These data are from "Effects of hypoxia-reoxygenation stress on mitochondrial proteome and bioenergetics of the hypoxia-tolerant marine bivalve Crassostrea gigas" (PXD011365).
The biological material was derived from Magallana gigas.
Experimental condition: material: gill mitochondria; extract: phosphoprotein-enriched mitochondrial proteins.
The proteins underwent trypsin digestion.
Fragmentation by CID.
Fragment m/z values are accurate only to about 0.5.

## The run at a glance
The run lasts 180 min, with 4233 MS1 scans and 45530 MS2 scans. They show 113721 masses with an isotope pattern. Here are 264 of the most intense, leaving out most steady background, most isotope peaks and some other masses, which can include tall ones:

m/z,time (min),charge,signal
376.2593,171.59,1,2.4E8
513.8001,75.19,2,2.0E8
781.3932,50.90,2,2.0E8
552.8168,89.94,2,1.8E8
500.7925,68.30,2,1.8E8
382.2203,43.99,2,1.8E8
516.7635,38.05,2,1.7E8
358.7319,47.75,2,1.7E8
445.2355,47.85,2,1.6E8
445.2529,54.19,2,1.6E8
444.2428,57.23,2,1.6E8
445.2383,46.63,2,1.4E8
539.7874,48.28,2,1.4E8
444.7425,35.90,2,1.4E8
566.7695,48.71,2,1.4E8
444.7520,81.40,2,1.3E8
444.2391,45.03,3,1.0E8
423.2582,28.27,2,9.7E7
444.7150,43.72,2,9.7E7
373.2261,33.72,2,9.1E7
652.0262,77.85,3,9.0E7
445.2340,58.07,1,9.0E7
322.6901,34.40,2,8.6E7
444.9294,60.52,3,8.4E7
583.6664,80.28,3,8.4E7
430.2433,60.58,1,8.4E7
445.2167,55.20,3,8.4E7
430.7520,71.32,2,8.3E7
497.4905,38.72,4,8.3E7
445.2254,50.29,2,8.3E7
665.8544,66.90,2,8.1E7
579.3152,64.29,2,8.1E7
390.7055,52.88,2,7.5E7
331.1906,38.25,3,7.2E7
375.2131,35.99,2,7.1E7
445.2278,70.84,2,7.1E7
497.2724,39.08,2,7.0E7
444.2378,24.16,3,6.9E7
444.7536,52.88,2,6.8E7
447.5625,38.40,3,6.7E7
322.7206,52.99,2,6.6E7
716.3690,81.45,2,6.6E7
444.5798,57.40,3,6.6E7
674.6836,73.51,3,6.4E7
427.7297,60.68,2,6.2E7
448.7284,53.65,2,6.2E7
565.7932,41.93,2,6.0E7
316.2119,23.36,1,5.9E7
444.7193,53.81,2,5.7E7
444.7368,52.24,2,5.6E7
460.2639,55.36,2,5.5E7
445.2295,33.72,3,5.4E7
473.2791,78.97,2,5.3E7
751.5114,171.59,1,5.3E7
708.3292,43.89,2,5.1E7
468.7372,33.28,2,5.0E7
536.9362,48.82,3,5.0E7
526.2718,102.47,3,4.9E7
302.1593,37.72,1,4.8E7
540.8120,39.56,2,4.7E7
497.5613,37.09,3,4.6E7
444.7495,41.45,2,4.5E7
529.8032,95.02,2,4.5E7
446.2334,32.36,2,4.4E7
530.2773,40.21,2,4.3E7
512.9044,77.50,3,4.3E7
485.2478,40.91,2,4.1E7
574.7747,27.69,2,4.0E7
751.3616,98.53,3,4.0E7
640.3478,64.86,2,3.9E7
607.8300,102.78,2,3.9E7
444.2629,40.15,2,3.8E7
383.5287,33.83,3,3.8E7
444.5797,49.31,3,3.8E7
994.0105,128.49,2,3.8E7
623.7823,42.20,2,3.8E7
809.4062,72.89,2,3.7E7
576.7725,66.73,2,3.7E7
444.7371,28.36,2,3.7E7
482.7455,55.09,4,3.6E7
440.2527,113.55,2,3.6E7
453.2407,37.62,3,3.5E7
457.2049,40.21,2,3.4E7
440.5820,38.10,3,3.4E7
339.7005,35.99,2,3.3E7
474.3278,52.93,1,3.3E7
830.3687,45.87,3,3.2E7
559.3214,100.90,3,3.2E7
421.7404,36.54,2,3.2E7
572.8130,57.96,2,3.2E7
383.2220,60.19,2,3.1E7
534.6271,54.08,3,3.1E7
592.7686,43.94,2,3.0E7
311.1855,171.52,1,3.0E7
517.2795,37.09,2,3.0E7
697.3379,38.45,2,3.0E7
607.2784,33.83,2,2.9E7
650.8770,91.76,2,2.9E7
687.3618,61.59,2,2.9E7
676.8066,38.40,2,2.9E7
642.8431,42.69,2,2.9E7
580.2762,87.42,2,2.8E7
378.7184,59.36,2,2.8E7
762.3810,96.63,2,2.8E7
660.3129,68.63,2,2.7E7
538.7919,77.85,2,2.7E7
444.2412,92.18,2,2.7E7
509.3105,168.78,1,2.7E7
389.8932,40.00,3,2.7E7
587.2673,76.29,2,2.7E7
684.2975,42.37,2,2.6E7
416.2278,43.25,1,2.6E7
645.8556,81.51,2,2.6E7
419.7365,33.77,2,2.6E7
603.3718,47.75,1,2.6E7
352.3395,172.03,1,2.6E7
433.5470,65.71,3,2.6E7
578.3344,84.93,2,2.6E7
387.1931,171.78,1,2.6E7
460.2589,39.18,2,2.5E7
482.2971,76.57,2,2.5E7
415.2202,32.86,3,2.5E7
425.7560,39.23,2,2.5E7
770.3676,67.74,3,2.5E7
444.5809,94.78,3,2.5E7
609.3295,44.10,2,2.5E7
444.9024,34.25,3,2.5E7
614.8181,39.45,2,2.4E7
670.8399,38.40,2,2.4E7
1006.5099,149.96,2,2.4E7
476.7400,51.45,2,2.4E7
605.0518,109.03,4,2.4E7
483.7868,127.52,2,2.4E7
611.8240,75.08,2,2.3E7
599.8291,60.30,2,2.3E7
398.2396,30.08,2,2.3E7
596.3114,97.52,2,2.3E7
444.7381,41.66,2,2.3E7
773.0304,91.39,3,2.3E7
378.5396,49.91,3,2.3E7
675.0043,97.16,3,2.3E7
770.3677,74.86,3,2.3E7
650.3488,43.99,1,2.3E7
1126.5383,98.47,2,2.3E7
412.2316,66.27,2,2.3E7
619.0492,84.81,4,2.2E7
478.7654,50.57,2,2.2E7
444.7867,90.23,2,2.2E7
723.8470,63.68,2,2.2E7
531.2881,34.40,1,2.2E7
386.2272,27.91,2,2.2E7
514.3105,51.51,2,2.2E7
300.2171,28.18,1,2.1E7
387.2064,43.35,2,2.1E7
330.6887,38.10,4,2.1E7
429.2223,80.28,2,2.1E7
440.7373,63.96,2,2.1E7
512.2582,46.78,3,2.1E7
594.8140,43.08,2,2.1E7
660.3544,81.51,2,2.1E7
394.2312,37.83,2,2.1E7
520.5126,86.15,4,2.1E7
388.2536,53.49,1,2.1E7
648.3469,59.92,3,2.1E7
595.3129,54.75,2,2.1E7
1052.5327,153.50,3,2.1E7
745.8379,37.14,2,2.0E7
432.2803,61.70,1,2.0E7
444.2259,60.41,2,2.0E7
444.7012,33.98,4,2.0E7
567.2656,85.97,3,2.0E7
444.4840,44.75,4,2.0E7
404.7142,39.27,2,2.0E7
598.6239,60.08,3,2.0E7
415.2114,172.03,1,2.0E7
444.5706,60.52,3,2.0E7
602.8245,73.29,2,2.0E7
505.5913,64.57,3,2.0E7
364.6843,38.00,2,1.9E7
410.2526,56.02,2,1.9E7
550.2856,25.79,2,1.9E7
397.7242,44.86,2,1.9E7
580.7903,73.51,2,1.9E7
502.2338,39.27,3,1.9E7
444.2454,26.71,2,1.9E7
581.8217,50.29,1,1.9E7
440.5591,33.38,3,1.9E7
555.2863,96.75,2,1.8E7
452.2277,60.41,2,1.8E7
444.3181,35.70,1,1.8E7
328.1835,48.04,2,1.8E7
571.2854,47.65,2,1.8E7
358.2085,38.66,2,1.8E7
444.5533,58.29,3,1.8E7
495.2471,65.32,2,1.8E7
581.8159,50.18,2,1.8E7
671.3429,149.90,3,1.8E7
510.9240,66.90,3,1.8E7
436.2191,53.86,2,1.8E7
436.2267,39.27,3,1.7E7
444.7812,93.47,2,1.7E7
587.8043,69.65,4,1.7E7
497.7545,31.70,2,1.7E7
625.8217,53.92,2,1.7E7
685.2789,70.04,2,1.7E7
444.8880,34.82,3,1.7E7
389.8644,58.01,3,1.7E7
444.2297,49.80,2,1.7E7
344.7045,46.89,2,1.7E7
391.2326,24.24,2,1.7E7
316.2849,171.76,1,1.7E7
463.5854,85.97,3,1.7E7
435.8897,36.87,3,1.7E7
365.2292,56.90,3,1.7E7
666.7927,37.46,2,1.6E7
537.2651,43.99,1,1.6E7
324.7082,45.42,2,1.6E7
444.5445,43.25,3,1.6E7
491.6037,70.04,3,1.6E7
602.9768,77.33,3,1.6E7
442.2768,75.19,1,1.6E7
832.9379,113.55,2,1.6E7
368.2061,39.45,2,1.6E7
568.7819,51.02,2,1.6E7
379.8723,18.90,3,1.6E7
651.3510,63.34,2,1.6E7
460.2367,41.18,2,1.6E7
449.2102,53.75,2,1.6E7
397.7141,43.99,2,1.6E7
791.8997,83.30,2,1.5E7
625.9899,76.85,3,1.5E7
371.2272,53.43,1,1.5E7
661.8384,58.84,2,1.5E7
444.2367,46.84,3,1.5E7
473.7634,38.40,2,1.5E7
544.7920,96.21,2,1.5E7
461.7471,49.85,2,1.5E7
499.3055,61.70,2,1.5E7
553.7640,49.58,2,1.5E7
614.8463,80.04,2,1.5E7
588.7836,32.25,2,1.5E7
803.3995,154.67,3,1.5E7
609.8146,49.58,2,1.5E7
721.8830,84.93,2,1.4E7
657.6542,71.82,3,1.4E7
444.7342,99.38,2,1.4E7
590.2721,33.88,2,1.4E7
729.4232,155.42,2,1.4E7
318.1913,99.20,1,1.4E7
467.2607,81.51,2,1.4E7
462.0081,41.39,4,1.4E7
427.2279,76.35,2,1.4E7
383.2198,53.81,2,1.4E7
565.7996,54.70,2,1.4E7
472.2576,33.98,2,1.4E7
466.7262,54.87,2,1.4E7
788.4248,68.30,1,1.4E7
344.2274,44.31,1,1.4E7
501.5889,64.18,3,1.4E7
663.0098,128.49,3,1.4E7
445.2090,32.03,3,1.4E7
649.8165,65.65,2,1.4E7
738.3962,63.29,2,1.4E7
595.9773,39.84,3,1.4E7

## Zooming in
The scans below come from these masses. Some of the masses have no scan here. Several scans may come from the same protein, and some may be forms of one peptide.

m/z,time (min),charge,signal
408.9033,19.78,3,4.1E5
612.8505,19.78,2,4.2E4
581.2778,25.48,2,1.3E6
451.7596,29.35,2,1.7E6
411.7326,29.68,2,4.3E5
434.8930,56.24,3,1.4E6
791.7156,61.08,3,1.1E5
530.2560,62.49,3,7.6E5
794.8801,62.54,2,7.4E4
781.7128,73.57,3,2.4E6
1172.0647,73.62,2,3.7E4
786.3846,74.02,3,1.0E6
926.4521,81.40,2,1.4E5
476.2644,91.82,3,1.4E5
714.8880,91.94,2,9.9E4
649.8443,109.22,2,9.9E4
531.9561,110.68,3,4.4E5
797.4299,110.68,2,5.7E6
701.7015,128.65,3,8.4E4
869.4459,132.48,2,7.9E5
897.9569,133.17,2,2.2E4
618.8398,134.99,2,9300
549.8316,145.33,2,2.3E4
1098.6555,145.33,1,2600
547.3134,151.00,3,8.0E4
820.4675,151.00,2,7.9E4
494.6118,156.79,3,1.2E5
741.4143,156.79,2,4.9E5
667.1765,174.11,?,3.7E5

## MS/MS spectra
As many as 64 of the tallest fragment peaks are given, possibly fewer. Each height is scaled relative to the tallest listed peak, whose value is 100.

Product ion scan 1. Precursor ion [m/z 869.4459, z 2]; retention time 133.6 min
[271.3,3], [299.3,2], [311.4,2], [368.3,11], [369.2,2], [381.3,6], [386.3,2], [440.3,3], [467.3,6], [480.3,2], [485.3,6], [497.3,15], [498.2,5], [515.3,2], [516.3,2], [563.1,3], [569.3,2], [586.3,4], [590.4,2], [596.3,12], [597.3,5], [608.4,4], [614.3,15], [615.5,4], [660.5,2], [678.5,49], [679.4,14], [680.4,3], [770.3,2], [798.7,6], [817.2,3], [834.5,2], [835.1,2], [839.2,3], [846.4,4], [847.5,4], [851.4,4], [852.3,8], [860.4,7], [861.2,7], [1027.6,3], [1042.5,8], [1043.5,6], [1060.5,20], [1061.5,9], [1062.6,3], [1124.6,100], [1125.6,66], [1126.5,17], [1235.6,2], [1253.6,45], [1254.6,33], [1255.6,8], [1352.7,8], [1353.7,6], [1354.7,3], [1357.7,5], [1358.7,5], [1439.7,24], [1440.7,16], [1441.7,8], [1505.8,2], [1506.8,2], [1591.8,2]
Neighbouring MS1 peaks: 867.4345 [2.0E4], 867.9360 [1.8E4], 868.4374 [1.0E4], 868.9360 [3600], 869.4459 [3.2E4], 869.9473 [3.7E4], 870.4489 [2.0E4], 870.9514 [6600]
Ranked matches: {"AAGVSVEPYWPSLFSK": "secure"}
Fragment assignments:
381.3  y3
678.5  y6
1027.6  y8
1124.6  y9
1253.6  y10
1352.7  y11
1439.7  y12
299.3  b4
386.3  b5
485.3  b6
614.3  b7
1060.5  b10
1357.7  b13
1591.8  b15
660.5  y6-H2O
847.5  y7-NH3
1235.6  y10-H2O
368.3  b5-H2O
467.3  b6-H2O
596.3  b7-H2O
1042.5  b10-H2O
271.3  a4
586.3  a7
369.2  b5-H2O M+1
615.5  b7 M+1
679.4  y6 M+1
1043.5  b10-H2O M+1
1061.5  b10 M+1
1125.6  y9 M+1
1254.6  y10 M+1
1353.7  y11 M+1
1358.7  b13 M+1
1440.7  y12 M+1

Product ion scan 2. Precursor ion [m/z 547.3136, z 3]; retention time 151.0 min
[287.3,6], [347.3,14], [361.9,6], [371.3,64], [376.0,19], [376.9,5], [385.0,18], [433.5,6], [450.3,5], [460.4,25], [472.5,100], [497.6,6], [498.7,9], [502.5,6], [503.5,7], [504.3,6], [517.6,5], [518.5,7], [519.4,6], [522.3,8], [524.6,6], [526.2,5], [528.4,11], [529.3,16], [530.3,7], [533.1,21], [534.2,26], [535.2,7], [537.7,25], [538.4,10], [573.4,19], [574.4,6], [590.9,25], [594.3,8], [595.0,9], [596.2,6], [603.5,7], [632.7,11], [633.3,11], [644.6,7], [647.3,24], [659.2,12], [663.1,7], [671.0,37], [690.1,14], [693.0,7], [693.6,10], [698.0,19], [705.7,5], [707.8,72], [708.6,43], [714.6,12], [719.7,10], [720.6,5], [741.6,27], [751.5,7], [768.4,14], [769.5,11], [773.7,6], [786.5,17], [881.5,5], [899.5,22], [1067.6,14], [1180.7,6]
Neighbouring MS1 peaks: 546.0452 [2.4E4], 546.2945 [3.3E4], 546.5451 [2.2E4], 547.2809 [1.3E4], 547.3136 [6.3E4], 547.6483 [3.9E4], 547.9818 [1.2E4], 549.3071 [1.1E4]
Ranked matches: {"VIDITEDLPALITAR": "secure"}
Fragment assignments:
347.3  y3
460.4  y4
573.4  y5
287.3  y5^2
644.6  y6
741.6  y7
371.3  y7^2
714.6  y13^2
786.5  b7
899.5  b8
450.3  b8^2
1067.6  b10
1180.7  b11
590.9  b11^2
698.0  b13^2
768.4  b7-H2O
385.0  b7-H2O^2
881.5  b8-H2O
574.4  y5 M+1

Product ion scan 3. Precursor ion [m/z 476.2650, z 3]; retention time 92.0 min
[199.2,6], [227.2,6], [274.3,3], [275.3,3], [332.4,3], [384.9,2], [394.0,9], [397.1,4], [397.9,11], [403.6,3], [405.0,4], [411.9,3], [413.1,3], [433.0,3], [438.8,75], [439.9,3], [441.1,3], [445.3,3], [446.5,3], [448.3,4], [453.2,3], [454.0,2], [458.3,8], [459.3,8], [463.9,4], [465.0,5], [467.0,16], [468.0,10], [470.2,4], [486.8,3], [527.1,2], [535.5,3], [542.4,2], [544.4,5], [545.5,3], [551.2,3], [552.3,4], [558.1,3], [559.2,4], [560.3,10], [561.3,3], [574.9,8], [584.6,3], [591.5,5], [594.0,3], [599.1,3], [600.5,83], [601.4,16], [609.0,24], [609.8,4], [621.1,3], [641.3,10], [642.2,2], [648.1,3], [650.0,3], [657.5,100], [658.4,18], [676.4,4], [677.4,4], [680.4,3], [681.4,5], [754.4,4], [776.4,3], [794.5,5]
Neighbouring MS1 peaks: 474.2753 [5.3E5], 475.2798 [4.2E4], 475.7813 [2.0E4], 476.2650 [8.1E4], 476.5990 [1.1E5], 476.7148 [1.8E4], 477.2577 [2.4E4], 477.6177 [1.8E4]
Ranked matches: {"LPEDADLLDLGKK": "secure"}
Fragment assignments:
332.4  y3
445.3  y4
560.3  y5
394.0  y7^2
609.0  y11^2
657.5  y12^2
438.8  y12^3
641.3  b6
754.4  b7
561.3  y5 M+1
642.2  b6 M+1

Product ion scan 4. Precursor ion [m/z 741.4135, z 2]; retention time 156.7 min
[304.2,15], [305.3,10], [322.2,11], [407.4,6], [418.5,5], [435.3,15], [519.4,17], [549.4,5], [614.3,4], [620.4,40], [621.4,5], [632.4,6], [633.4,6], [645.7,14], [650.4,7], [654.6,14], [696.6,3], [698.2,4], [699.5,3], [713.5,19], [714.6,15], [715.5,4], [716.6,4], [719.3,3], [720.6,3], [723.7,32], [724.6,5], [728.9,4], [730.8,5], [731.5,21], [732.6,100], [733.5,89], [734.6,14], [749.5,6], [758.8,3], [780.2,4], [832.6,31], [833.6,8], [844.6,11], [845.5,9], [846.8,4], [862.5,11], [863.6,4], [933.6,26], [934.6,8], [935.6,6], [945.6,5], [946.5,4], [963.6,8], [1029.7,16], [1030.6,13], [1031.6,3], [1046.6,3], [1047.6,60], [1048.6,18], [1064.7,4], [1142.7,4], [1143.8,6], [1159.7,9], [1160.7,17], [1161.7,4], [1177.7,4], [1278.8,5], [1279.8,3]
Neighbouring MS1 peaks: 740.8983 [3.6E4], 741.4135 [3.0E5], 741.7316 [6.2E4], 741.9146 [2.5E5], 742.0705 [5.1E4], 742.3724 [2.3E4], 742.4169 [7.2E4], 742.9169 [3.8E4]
Ranked matches: {"SSFINTVITTLTGK": "secure"}
Fragment assignments:
305.3  y3
418.5  y4
519.4  y5
620.4  y6
733.5  y7
832.6  y8
933.6  y9
1047.6  y10
1160.7  y11
654.6  y12^2
322.2  b3
435.3  b4
549.4  b5
650.4  b6
749.5  b7
862.5  b8
963.6  b9
1064.7  b10
1177.7  b11
1278.8  b12
1029.7  y10-H2O
1142.7  y11-H2O
1143.8  y11-NH3
304.2  b3-H2O
632.4  b6-H2O
633.4  b6-NH3
731.5  b7-H2O
844.6  b8-H2O
945.6  b9-H2O
1046.6  b10-H2O
1159.7  b11-H2O
407.4  a4
732.6  precursor-H2O^2
621.4  y6 M+1
734.6  y7 M+1
833.6  y8 M+1
863.6  b8 M+1
934.6  y9 M+1
1048.6  y10 M+1
1161.7  y11 M+1
1279.8  b12 M+1

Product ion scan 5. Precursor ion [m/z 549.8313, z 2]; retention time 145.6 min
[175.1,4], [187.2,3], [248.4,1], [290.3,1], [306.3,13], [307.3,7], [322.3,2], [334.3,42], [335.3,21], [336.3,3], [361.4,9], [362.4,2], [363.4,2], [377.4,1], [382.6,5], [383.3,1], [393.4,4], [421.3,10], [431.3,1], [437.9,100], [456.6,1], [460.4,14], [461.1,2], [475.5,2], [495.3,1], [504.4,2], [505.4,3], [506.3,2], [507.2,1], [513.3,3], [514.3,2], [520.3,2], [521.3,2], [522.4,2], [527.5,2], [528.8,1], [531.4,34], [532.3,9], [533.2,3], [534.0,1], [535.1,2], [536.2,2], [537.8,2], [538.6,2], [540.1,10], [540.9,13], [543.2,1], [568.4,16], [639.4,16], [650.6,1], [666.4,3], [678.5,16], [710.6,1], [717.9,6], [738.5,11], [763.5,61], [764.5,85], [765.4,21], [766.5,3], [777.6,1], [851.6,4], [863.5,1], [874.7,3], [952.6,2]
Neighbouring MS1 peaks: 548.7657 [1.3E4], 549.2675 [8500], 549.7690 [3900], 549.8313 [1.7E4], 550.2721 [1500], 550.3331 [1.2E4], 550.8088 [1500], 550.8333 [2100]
Ranked matches: {"[-17.0265]-QIPVFAVITK": "secure"}
Fragment assignments:
361.4  y3
460.4  y4
531.4  y5
678.5  y6
874.7  y8
437.9  y8^2
421.3  b4
568.4  b5
639.4  b6
738.5  b7
851.6  b8
952.6  b9
393.4  a4
540.9  precursor-H2O^2
362.4  y3 M+1
532.3  y5 M+1

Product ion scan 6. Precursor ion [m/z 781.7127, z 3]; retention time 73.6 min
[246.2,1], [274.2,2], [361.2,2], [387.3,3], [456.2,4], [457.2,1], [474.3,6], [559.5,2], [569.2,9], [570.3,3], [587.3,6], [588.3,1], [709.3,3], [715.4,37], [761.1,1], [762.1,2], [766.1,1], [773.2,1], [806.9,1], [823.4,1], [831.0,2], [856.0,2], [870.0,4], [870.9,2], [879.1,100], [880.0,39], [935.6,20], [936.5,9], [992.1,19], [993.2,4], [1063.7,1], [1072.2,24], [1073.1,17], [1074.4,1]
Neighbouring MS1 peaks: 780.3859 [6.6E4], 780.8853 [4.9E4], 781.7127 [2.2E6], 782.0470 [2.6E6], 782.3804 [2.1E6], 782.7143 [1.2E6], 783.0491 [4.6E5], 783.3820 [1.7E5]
Ranked matches: {"TVC[+57.0215]LIPTSAHGTNPASAQMAGMK": "probable"}
Fragment assignments:
879.1  y18^2
935.6  y19^2
992.1  y20^2
1072.2  y21^2
715.4  y21^3
361.2  b3
474.3  b4
587.3  b5
870.0  y18-H2O^2
456.2  b4-H2O
559.5  a5
569.2  b11^2 or b5-H2O
457.2  b4-H2O M+1
588.3  b5 M+1

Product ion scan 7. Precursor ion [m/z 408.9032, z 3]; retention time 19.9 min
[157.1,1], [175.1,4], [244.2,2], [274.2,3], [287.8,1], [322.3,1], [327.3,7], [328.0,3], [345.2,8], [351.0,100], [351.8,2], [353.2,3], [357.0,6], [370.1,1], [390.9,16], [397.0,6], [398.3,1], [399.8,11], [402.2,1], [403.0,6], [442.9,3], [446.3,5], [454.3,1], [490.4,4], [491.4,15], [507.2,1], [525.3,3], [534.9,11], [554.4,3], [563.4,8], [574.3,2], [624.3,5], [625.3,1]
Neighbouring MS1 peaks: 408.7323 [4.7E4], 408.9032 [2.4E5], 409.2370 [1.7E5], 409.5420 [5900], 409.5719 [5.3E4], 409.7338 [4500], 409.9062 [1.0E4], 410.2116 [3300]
Ranked matches: {"VGSPIKPGTSPGK": "secure"}
Fragment assignments:
442.9  y9^2
491.4  y10^2
534.9  y11^2
563.4  y12^2
244.2  b3
351.0  y11-H2O^3
403.0  precursor-H2O^3

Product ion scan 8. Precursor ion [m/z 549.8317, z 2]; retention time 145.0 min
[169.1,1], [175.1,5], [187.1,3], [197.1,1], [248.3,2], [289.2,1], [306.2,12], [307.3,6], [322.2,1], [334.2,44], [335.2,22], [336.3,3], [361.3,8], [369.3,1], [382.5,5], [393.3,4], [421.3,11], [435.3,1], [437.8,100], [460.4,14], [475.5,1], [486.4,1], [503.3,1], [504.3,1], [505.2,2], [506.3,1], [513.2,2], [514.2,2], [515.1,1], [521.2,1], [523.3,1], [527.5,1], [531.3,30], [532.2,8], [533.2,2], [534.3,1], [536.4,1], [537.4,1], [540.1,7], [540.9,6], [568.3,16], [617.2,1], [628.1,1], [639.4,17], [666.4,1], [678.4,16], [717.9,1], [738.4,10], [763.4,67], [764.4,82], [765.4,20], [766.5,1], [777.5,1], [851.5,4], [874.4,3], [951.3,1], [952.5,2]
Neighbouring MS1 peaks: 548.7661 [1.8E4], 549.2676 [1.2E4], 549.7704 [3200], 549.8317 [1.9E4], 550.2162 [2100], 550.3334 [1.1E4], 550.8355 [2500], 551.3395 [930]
Same precursor as scan 5. Shared peaks include that scan's b8, b9, y3, y4, y5, y6, y8 and y8^2.
Ranked matches: {"[-17.0265]-QIPVFAVITK": "secure"}
Fragment assignments:
361.3  y3
460.4  y4
531.3  y5
678.4  y6
874.4  y8
437.8  y8^2
421.3  b4
568.3  b5
639.4  b6
738.4  b7
851.5  b8
952.5  b9
393.3  a4
532.2  y5 M+1

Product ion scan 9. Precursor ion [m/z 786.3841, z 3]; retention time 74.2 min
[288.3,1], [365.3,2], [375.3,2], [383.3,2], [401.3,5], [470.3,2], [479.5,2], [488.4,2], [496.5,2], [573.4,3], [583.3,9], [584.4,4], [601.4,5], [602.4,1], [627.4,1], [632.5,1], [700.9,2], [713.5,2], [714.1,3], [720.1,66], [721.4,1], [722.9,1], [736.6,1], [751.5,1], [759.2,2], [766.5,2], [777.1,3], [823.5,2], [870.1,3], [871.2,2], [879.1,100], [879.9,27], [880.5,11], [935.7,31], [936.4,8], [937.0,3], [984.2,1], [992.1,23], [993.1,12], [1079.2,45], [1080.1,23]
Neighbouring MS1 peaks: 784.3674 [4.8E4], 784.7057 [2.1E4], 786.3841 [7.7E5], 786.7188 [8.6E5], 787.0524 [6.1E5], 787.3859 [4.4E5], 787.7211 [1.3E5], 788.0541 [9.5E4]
Ranked matches: {"TVC[+71.0371]LIPTSAHGTNPASAQMAGMK": "uncertain"}
Fragment assignments:
823.5  y8
879.1  y18^2
935.7  y19^2
992.1  y20^2
1079.2  y21^2
720.1  y21^3
488.4  b4
601.4  b5
870.1  y18-H2O^2
583.3  b5-H2O
759.2  b15-H2O^2
573.4  a5
584.4  b5-H2O M+1
602.4  b5 M+1

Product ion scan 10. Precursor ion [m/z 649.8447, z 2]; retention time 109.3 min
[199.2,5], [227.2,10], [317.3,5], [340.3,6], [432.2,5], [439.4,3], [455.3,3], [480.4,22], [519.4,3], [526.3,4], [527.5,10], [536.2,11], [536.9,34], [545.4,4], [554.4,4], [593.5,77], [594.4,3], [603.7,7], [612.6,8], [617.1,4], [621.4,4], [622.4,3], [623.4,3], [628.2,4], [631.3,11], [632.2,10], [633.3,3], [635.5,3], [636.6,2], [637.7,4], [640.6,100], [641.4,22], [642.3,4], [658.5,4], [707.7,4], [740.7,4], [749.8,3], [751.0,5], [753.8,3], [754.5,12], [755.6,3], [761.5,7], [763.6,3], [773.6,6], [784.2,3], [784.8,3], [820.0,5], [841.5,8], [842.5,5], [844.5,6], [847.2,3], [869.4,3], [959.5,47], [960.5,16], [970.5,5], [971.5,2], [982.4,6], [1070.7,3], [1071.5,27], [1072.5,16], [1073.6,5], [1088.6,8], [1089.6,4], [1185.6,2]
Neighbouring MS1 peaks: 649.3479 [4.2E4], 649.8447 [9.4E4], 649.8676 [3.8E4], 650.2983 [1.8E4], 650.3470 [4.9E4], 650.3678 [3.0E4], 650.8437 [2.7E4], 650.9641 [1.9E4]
Compared with scan 3, the neutral mass is about 128.10 Da lighter. Shared peaks include that scan's b7. Shifted by that mass, divided by the ion's charge: scan 3's y4 to 317.3 (y3 here), y5 to 432.2 (y4 here), y12^2 to 593.5 (y11^2 here).
Ranked matches: {"LPEDADLLDLGK": "secure"}
Fragment assignments:
317.3  y3
432.2  y4
545.4  y5
658.5  y6
773.6  y7
844.5  y8
959.5  y9
480.4  y9^2
1088.6  y10
1185.6  y11
593.5  y11^2
340.3  b3
455.3  b4
526.3  b5
754.5  b7
982.4  b9
527.5  y5-H2O
1070.7  y10-H2O
1071.5  y10-NH3
536.2  y10-H2O^2
623.4  b6-H2O
640.6  precursor-H2O^2
960.5  y9 M+1
1072.5  y10-NH3 M+1
1089.6  y10 M+1

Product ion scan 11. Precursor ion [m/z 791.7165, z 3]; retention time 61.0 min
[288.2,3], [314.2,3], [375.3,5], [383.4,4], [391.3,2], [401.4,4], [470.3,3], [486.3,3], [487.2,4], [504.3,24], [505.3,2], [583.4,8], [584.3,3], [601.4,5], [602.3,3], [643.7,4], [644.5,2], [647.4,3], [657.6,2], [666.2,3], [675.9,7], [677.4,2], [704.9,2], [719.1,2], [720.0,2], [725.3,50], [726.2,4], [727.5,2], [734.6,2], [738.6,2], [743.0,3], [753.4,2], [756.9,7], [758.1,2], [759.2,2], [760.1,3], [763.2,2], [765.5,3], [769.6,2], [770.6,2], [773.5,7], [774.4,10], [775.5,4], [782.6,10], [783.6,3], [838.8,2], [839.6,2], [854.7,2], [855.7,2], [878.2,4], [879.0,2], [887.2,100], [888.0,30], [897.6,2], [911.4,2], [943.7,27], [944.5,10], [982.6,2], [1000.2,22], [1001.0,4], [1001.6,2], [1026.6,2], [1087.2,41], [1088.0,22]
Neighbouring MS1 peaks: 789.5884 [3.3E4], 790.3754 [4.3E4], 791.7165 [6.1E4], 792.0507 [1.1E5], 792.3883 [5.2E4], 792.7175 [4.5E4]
Ranked matches: {"TVC[+71.0371]LIPTSAHGTNPASAQM[+15.9949]AGMK": "outside chance", "TVC[+71.0371]LIPTSAHGTNPASAQMAGM[+15.9949]K": "outside chance"}
Same sequence; the site is what is uncertain.
Fragment assignments under the best match:
504.3  y10^2
887.2  y18^2
943.7  y19^2
1000.2  y20^2
1087.2  y21^2
725.3  y21^3
375.3  b3
601.4  b5
470.3  b4-H2O
583.4  b5-H2O
584.3  b5-H2O M+1
602.3  b5 M+1

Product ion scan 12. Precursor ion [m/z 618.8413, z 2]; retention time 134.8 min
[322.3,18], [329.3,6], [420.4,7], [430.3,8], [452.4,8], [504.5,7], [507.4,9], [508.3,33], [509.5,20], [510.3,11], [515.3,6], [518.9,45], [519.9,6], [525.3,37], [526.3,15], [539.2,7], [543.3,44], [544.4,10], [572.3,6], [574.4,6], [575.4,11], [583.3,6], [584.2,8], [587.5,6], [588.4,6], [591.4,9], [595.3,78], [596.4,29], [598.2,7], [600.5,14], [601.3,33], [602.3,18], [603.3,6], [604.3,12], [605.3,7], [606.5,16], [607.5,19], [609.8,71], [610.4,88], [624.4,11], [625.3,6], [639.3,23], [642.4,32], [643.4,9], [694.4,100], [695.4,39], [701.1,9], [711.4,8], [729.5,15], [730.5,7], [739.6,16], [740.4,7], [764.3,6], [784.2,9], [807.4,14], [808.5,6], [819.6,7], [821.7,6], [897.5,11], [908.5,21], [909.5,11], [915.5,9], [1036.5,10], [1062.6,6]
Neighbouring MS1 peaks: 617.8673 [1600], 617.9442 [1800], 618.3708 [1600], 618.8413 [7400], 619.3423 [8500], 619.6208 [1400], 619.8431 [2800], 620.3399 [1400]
Ranked matches: {"SLQTLVSWFR": "secure"}
Fragment assignments:
322.3  y2
508.3  y3
595.3  y4
694.4  y5
807.4  y6
908.5  y7
1036.5  y8
518.9  y8^2
575.4  y9^2
329.3  b3
430.3  b4
543.3  b5
642.4  b6
729.5  b7
915.5  b8
1062.6  b9
525.3  b5-H2O
624.4  b6-H2O
711.4  b7-H2O
897.5  b8-H2O
515.3  a5
609.8  precursor-H2O^2
544.4  b5 M+1
596.4  y4 M+1
643.4  b6 M+1
695.4  y5 M+1
730.5  b7 M+1
808.5  y6 M+1
909.5  y7 M+1

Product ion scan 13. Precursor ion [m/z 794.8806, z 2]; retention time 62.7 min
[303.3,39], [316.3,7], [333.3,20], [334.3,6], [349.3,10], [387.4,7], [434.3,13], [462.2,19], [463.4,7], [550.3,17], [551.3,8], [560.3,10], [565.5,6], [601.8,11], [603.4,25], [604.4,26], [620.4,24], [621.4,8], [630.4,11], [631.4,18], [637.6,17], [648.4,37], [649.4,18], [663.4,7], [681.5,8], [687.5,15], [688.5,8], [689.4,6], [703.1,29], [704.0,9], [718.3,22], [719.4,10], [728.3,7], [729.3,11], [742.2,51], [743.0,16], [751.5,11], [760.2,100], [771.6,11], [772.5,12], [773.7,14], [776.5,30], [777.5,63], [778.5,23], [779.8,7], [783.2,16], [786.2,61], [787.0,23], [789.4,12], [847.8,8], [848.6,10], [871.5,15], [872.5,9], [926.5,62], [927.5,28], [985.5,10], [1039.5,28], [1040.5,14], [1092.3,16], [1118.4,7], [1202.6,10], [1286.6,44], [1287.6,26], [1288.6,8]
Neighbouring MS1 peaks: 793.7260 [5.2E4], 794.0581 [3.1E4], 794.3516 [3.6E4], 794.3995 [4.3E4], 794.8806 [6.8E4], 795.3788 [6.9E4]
Ranked matches: {"AIMAYLHANGEDQR": "secure"}
Fragment assignments:
303.3  y2
604.4  y5
718.3  y6
789.4  y7
926.5  y8
1039.5  y9
1202.6  y10
601.8  y10^2
637.6  y11^2
703.1  y12^2
316.3  b3
387.4  b4
550.3  b5
663.4  b6
871.5  b8
985.5  b9
1286.6  b12
786.2  precursor-H2O^2
551.3  b5 M+1
719.4  y6 M+1
872.5  b8 M+1
927.5  y8 M+1
1040.5  y9 M+1
1287.6  b12 M+1

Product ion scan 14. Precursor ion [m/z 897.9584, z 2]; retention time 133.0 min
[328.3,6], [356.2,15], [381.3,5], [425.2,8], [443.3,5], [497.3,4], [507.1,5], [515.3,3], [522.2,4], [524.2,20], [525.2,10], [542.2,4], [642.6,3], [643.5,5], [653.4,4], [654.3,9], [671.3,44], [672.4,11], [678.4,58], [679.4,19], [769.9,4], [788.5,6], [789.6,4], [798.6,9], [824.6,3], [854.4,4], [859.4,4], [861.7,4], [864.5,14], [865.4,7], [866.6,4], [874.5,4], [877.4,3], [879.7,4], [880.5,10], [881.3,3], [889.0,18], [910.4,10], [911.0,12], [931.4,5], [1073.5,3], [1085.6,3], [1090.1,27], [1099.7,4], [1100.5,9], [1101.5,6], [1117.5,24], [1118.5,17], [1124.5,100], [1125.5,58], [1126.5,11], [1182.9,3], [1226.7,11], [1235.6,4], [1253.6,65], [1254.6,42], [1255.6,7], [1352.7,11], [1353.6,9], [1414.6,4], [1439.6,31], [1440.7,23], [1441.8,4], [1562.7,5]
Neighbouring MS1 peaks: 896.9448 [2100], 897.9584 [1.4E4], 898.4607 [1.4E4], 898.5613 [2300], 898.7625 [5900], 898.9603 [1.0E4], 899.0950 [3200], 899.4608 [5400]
Against scan 1, the neutral mass is about 57.02 Da heavier. The peaks in common include scan 1's y3, y6, y9, y10, y11 and y12. Moved by the same mass: scan 1's b4 to 356.2, b5 to 443.3, b6 to 542.2, b7 to 671.3, b10 to 1117.5.
Ranked matches: {"[+57.0215]-AAGVSVEPYWPSLFSK": "favoured"}
Fragment assignments:
381.3  y3
678.4  y6
864.5  y7
1124.5  y9
1253.6  y10
1352.7  y11
1439.6  y12
769.9  y13^2
798.6  y14^2
356.2  b4
443.3  b5
542.2  b6
671.3  b7
931.4  b9
1117.5  b10
1414.6  b13
1235.6  y10-H2O
425.2  b5-H2O
524.2  b6-H2O
653.4  b7-H2O
654.3  b7-NH3
1100.5  b10-NH3
328.3  a4
643.5  a7
889.0  precursor-H2O^2
672.4  b7 M+1
679.4  y6 M+1
865.4  y7 M+1
1101.5  b10-NH3 M+1
1118.5  b10 M+1
1125.5  y9 M+1
1254.6  y10 M+1
1353.6  y11 M+1
1440.7  y12 M+1

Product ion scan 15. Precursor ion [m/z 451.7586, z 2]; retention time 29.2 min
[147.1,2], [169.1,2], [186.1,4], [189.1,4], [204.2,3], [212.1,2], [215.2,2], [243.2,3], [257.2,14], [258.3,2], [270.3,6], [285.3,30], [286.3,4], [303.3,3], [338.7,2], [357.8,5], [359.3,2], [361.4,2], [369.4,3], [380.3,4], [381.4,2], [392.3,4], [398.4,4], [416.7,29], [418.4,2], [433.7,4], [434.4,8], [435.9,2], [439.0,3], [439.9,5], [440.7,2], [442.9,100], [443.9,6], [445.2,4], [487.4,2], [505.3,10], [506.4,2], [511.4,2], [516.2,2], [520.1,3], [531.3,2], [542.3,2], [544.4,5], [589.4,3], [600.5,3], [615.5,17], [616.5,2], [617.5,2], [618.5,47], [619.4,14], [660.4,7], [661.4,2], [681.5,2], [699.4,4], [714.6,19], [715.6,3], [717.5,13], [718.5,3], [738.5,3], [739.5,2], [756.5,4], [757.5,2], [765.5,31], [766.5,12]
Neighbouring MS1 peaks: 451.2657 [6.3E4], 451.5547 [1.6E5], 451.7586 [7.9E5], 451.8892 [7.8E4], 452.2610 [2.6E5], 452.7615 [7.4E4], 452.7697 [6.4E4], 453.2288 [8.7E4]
Ranked matches: {"HFIISGTK": "probable", "HFIISTGK": "outside chance"}
These differ by one swap of neighbours.
Fragment assignments under the best match:
392.3  y4
505.3  y5
618.5  y6
765.5  y7
285.3  b2
398.4  b3
511.4  b4
756.5  b7
487.4  y5-H2O
600.5  y6-H2O
380.3  b3-H2O
738.5  b7-H2O
257.2  a2
442.9  precursor-H2O^2
506.4  y5 M+1
619.4  y6 M+1
739.5  b7-H2O M+1
757.5  b7 M+1
766.5  y7 M+1

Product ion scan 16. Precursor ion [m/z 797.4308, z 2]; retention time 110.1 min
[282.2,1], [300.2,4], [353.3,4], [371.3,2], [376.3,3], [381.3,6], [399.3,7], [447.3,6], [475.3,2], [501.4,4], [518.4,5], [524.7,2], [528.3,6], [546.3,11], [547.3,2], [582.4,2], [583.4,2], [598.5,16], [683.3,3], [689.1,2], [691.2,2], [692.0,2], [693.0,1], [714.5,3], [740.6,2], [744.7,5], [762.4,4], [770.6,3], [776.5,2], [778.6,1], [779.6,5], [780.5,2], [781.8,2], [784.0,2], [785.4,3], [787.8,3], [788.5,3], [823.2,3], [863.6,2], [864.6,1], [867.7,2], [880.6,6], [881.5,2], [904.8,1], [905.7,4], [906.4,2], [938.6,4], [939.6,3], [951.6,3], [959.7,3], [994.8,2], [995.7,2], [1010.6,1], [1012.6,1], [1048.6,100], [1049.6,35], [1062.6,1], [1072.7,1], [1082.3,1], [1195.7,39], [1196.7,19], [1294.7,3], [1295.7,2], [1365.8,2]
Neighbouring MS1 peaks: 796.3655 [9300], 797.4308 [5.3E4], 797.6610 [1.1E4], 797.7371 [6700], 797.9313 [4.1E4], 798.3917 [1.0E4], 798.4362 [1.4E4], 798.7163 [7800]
Ranked matches: {"EVAVFPAPFVTSTTK": "probable"}
Fragment assignments:
880.6  y8
951.6  y9
1048.6  y10
524.7  y10^2
1195.7  y11
598.5  y11^2
1294.7  y12
300.2  b3
399.3  b4
546.3  b5
714.5  b7
381.3  b4-H2O
528.3  b5-H2O
371.3  a4
518.4  a5
788.5  precursor-H2O^2
547.3  b5 M+1
881.5  y8 M+1
1049.6  y10 M+1
1196.7  y11 M+1
1295.7  y12 M+1

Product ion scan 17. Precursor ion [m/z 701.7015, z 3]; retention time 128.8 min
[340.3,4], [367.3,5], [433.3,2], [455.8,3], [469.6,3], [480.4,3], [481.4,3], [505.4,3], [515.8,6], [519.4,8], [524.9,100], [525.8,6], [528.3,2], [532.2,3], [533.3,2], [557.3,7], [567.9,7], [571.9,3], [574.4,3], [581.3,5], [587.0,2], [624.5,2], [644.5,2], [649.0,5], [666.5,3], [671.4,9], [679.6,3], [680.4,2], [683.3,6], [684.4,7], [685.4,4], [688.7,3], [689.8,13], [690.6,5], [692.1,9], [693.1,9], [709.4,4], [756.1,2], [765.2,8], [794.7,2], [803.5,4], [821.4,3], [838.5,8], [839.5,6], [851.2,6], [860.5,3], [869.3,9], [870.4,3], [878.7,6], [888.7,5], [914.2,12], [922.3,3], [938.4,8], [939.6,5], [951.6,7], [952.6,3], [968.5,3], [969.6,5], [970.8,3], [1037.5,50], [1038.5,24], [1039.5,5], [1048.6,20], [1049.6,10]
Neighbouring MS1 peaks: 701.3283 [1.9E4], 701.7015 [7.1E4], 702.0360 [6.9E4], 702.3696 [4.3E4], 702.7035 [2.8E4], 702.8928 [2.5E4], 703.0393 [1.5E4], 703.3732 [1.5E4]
Ranked matches: {"EFANIHPFVPLEQTLGYK": "secure"}
Fragment assignments:
367.3  y3
480.4  y4
581.3  y5
709.4  y6
838.5  y7
951.6  y8
1048.6  y9
524.9  y9^2
574.4  y10^2
914.2  y16^2
869.3  b15^2
938.4  b8-H2O
1037.5  b9-H2O
839.5  y7 M+1
939.6  b8-H2O M+1
952.6  y8 M+1
1038.5  b9-H2O M+1
1049.6  y9 M+1

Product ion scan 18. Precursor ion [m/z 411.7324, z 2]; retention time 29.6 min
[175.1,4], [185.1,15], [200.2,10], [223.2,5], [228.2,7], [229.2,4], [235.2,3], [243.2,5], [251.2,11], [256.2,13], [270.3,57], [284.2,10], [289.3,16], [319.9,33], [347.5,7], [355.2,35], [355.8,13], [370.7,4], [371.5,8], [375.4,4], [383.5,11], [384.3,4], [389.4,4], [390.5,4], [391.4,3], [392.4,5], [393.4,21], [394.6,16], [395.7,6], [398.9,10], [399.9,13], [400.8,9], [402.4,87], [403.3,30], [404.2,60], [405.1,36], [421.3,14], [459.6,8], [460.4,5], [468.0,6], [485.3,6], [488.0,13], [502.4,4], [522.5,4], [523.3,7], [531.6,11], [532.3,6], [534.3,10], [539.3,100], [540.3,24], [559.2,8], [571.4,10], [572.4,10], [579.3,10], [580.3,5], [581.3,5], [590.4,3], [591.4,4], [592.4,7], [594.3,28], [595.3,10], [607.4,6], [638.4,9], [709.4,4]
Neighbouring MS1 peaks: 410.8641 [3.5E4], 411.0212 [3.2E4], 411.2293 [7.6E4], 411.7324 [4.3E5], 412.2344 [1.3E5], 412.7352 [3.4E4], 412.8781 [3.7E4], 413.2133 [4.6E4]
Ranked matches: {"[+42.0106]-AAVHINR": "secure"}
Fragment assignments:
175.1  y1
289.3  y2
402.4  y3
539.3  y4
270.3  y4^2
638.4  y5
319.9  y5^2
709.4  y6
355.2  y6^2
185.1  b2
284.2  b3
421.3  b4
534.3  b5
256.2  a3
540.3  y4 M+1

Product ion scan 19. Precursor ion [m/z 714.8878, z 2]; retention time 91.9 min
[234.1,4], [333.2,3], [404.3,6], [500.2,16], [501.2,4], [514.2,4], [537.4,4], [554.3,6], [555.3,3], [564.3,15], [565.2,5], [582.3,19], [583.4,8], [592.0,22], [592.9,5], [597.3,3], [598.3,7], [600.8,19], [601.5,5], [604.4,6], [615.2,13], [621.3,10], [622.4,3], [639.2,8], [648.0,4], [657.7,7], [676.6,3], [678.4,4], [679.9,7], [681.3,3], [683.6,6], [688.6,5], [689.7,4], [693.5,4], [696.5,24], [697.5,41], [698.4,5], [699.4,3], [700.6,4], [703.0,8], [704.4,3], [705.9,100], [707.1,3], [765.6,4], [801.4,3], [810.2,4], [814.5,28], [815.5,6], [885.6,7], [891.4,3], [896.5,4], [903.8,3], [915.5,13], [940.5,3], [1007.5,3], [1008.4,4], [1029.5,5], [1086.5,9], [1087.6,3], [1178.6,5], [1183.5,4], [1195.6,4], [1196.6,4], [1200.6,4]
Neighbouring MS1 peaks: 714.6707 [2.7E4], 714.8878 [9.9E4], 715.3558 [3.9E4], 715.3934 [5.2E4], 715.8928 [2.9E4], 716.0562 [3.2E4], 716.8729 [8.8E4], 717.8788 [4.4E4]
Ranked matches: {"DINGNTPLSLAVSK": "secure"}
Fragment assignments:
234.1  y2
333.2  y3
404.3  y4
604.4  y6
814.5  y8
915.5  y9
1086.5  y11
1200.6  y12
600.8  y12^2
514.2  b5
615.2  b6
1195.6  b12
1183.5  y12-NH3
592.0  y12-H2O^2
597.3  b6-H2O
598.3  b6-NH3
1007.5  b10-H2O
1008.4  b10-NH3
1178.6  b12-NH3
705.9  precursor-H2O^2
815.5  y8 M+1
1087.6  y11 M+1
1196.6  b12 M+1

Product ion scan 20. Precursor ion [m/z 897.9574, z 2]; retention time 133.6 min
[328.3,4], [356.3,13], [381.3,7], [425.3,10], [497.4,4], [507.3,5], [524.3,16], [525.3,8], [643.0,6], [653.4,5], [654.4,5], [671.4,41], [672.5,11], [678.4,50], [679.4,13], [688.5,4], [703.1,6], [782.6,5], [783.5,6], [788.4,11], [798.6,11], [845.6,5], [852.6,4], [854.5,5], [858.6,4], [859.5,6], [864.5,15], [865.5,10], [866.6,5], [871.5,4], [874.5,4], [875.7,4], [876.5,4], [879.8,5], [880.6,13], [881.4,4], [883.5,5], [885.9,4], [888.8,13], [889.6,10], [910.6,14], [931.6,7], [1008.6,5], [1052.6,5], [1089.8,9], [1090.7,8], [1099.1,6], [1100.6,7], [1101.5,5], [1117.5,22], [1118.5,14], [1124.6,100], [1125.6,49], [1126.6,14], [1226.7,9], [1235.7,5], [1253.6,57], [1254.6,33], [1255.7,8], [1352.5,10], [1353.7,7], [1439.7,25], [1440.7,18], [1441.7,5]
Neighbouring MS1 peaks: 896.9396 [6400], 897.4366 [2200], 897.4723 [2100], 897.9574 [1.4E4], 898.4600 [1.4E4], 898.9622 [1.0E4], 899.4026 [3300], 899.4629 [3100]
Relative to scan 1, the neutral mass is about 57.02 Da heavier. Recurring here: that scan's y3, y6, y9, y10 and y12. Moved by the same mass: that scan's b4 to 356.3, b7 to 671.4, b10 to 1117.5.
Ranked matches: {"[+57.0215]-AAGVSVEPYWPSLFSK": "uncertain"}
Fragment assignments:
381.3  y3
678.4  y6
864.5  y7
1124.6  y9
1253.6  y10
1439.7  y12
798.6  y14^2
356.3  b4
671.4  b7
931.6  b9
1117.5  b10
1235.7  y10-H2O
425.3  b5-H2O
524.3  b6-H2O
653.4  b7-H2O
1100.6  b10-NH3
328.3  a4
888.8  precursor-H2O^2
672.5  b7 M+1
679.4  y6 M+1
865.5  y7 M+1
1101.5  b10-NH3 M+1
1118.5  b10 M+1
1125.6  y9 M+1
1254.6  y10 M+1
1440.7  y12 M+1

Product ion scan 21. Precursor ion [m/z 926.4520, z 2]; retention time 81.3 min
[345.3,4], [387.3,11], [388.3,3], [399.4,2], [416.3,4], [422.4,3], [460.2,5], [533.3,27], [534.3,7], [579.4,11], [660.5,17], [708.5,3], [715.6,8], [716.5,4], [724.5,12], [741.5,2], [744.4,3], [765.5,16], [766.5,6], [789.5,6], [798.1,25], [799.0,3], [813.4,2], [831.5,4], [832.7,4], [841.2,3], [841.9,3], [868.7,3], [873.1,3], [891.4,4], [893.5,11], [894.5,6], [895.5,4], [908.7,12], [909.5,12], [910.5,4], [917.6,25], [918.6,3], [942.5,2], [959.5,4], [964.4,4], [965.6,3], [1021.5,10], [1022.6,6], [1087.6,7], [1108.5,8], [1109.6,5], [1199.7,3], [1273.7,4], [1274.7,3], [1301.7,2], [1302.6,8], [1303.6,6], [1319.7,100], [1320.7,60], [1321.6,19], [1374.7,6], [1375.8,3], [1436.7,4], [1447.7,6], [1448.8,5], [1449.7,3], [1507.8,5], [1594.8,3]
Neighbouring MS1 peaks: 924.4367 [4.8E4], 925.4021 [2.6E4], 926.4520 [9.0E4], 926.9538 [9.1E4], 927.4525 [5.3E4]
Ranked matches: {"[+57.0215]-ISFQPNSGAQGEYAGLR": "probable"}
Fragment assignments:
345.3  y3
416.3  y4
579.4  y5
708.5  y6
765.5  y7
893.5  y8
1021.5  y10
1108.5  y11
1319.7  y13
660.5  y13^2
1447.7  y14
724.5  y14^2
1594.8  y15
798.1  y15^2
533.3  b4
744.4  b6
831.5  b7
959.5  b9
1087.6  b10
1273.7  b12
1436.7  b13
1507.8  b14
1301.7  y13-H2O
1302.6  y13-NH3
387.3  b3-H2O
813.4  b7-H2O
942.5  b9-NH3
917.6  precursor-H2O^2
388.3  b3-H2O M+1
534.3  b4 M+1
766.5  y7 M+1
894.5  y8 M+1
1022.6  y10 M+1
1109.6  y11 M+1
1274.7  b12 M+1
1303.6  y13-NH3 M+1
1320.7  y13 M+1
1448.8  y14 M+1

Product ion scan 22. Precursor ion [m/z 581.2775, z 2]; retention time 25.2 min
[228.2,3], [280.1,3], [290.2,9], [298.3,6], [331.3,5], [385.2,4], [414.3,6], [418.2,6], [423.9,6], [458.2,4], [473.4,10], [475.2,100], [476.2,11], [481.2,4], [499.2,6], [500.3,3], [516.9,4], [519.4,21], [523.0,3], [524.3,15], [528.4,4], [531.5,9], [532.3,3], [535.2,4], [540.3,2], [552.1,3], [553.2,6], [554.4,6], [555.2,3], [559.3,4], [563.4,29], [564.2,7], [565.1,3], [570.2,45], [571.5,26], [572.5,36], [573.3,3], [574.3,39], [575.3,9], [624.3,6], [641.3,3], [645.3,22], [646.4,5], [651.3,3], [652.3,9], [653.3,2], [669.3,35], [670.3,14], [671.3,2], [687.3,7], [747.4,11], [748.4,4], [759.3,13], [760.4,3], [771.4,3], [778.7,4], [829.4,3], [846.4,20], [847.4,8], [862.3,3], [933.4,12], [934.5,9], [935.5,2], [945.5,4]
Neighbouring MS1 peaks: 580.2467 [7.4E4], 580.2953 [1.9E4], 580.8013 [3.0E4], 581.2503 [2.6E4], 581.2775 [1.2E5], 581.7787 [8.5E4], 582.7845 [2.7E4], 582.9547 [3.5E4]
Ranked matches: {"ESVSNAVGQDR": "secure"}
Fragment assignments:
290.2  y2
418.2  y3
475.2  y4
574.3  y5
645.3  y6
759.3  y7
846.4  y8
945.5  y9
473.4  y9^2
687.3  b7
458.2  y4-NH3
829.4  y8-NH3
385.2  b4-H2O
499.2  b5-H2O
570.2  b6-H2O
669.3  b7-H2O
572.5  precursor-H2O^2
476.2  y4 M+1
575.3  y5 M+1
646.4  y6 M+1
760.4  y7 M+1
847.4  y8 M+1

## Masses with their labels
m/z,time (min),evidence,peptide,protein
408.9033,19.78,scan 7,VGSPIKPGTSPGK,Ndr family protein (A0A8W8J417)
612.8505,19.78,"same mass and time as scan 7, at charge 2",VGSPIKPGTSPGK,Ndr family protein (A0A8W8J417)
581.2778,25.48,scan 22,ESVSNAVGQDR,LRAT domain-containing protein (A0A8W8NSX0)
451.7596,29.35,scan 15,HFIISGTK,LRAT domain-containing protein (A0A8W8NSX0)
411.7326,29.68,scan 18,[+42.0106]-AAVHINR,Ufm1-specific protease 2 (A0A8W8L371)
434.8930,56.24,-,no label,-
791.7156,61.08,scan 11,TVC[+71.0371]LIPTSAHGTNPASAQM[+15.9949]AGMK (only a guess),"glycine dehydrogenase (aminomethyl-transferring) (K1RG52), if the peptide is right"
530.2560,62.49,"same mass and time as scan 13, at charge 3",AIMAYLHANGEDQR,glycine dehydrogenase (aminomethyl-transferring) (K1RG52)
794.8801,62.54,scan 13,AIMAYLHANGEDQR,glycine dehydrogenase (aminomethyl-transferring) (K1RG52)
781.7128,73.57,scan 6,TVC[+57.0215]LIPTSAHGTNPASAQMAGMK,glycine dehydrogenase (aminomethyl-transferring) (K1RG52)
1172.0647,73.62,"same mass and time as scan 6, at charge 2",TVC[+57.0215]LIPTSAHGTNPASAQMAGMK,glycine dehydrogenase (aminomethyl-transferring) (K1RG52)
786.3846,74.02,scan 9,TVC[+71.0371]LIPTSAHGTNPASAQMAGMK (only a guess),"glycine dehydrogenase (aminomethyl-transferring) (K1RG52), if the peptide is right"
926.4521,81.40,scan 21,[+57.0215]-ISFQPNSGAQGEYAGLR,glycine dehydrogenase (aminomethyl-transferring) (K1RG52)
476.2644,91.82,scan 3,LPEDADLLDLGKK,Sushi domain-containing protein 2 (K1R0I5)
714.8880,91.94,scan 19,DINGNTPLSLAVSK,Poly [ADP-ribose] polymerase (A0A8W8I2B4)
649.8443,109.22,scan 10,LPEDADLLDLGK,Sushi domain-containing protein 2 (K1R0I5)
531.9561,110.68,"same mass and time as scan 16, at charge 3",EVAVFPAPFVTSTTK,glycine dehydrogenase (aminomethyl-transferring) (K1RG52)
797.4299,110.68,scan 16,EVAVFPAPFVTSTTK,glycine dehydrogenase (aminomethyl-transferring) (K1RG52)
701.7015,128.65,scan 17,EFANIHPFVPLEQTLGYK,glycine dehydrogenase (aminomethyl-transferring) (K1RG52)
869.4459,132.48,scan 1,AAGVSVEPYWPSLFSK,Large ribosomal subunit protein P1 (K1QN55)
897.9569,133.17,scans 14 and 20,[+57.0215]-AAGVSVEPYWPSLFSK (uncertain),"Large ribosomal subunit protein P1 (K1QN55), if the peptide is right"
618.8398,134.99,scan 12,SLQTLVSWFR,Ufm1-specific protease 2 (A0A8W8L371)
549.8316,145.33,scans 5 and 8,[-17.0265]-QIPVFAVITK,Sushi domain-containing protein 2 (K1R0I5)
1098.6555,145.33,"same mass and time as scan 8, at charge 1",[-17.0265]-QIPVFAVITK,Sushi domain-containing protein 2 (K1R0I5)
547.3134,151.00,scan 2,VIDITEDLPALITAR,Ufm1-specific protease 2 (A0A8W8L371)
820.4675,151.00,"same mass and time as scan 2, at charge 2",VIDITEDLPALITAR,Ufm1-specific protease 2 (A0A8W8L371)
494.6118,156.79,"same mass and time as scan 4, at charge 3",SSFINTVITTLTGK,Sushi domain-containing protein 2 (K1R0I5)
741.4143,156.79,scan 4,SSFINTVITTLTGK,Sushi domain-containing protein 2 (K1R0I5)
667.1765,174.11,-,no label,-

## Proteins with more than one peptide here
- Scans 2, 12 and 18: 3 peptides of Ufm1-specific protease 2 (A0A8W8L371, Magallana gigas). These scans cover residues 2-8, 131-145 and 433-442 of its 596 residues.
- Scans 3, 4, 5, 8 and 10: 4 peptides of Sushi domain-containing protein 2 (CGI_10028828, K1R0I5, Magallana gigas). These scans cover residues 68-81, 155-167 and 217-226 of its 1018 residues.
- Scans 6, 13, 16, 17 and 21: 5 peptides of glycine dehydrogenase (aminomethyl-transferring) (CGI_10021361, K1RG52, Magallana gigas). These scans cover residues 592-609, 628-681 and 1181-1195 of its 1243 residues. Scans 9 and 11 may belong here too.
- Scans 15 and 22: 2 peptides of LRAT domain-containing protein (A0A8W8NSX0, Magallana gigas). These scans cover residues 57-64 and 73-83 of its 95 residues.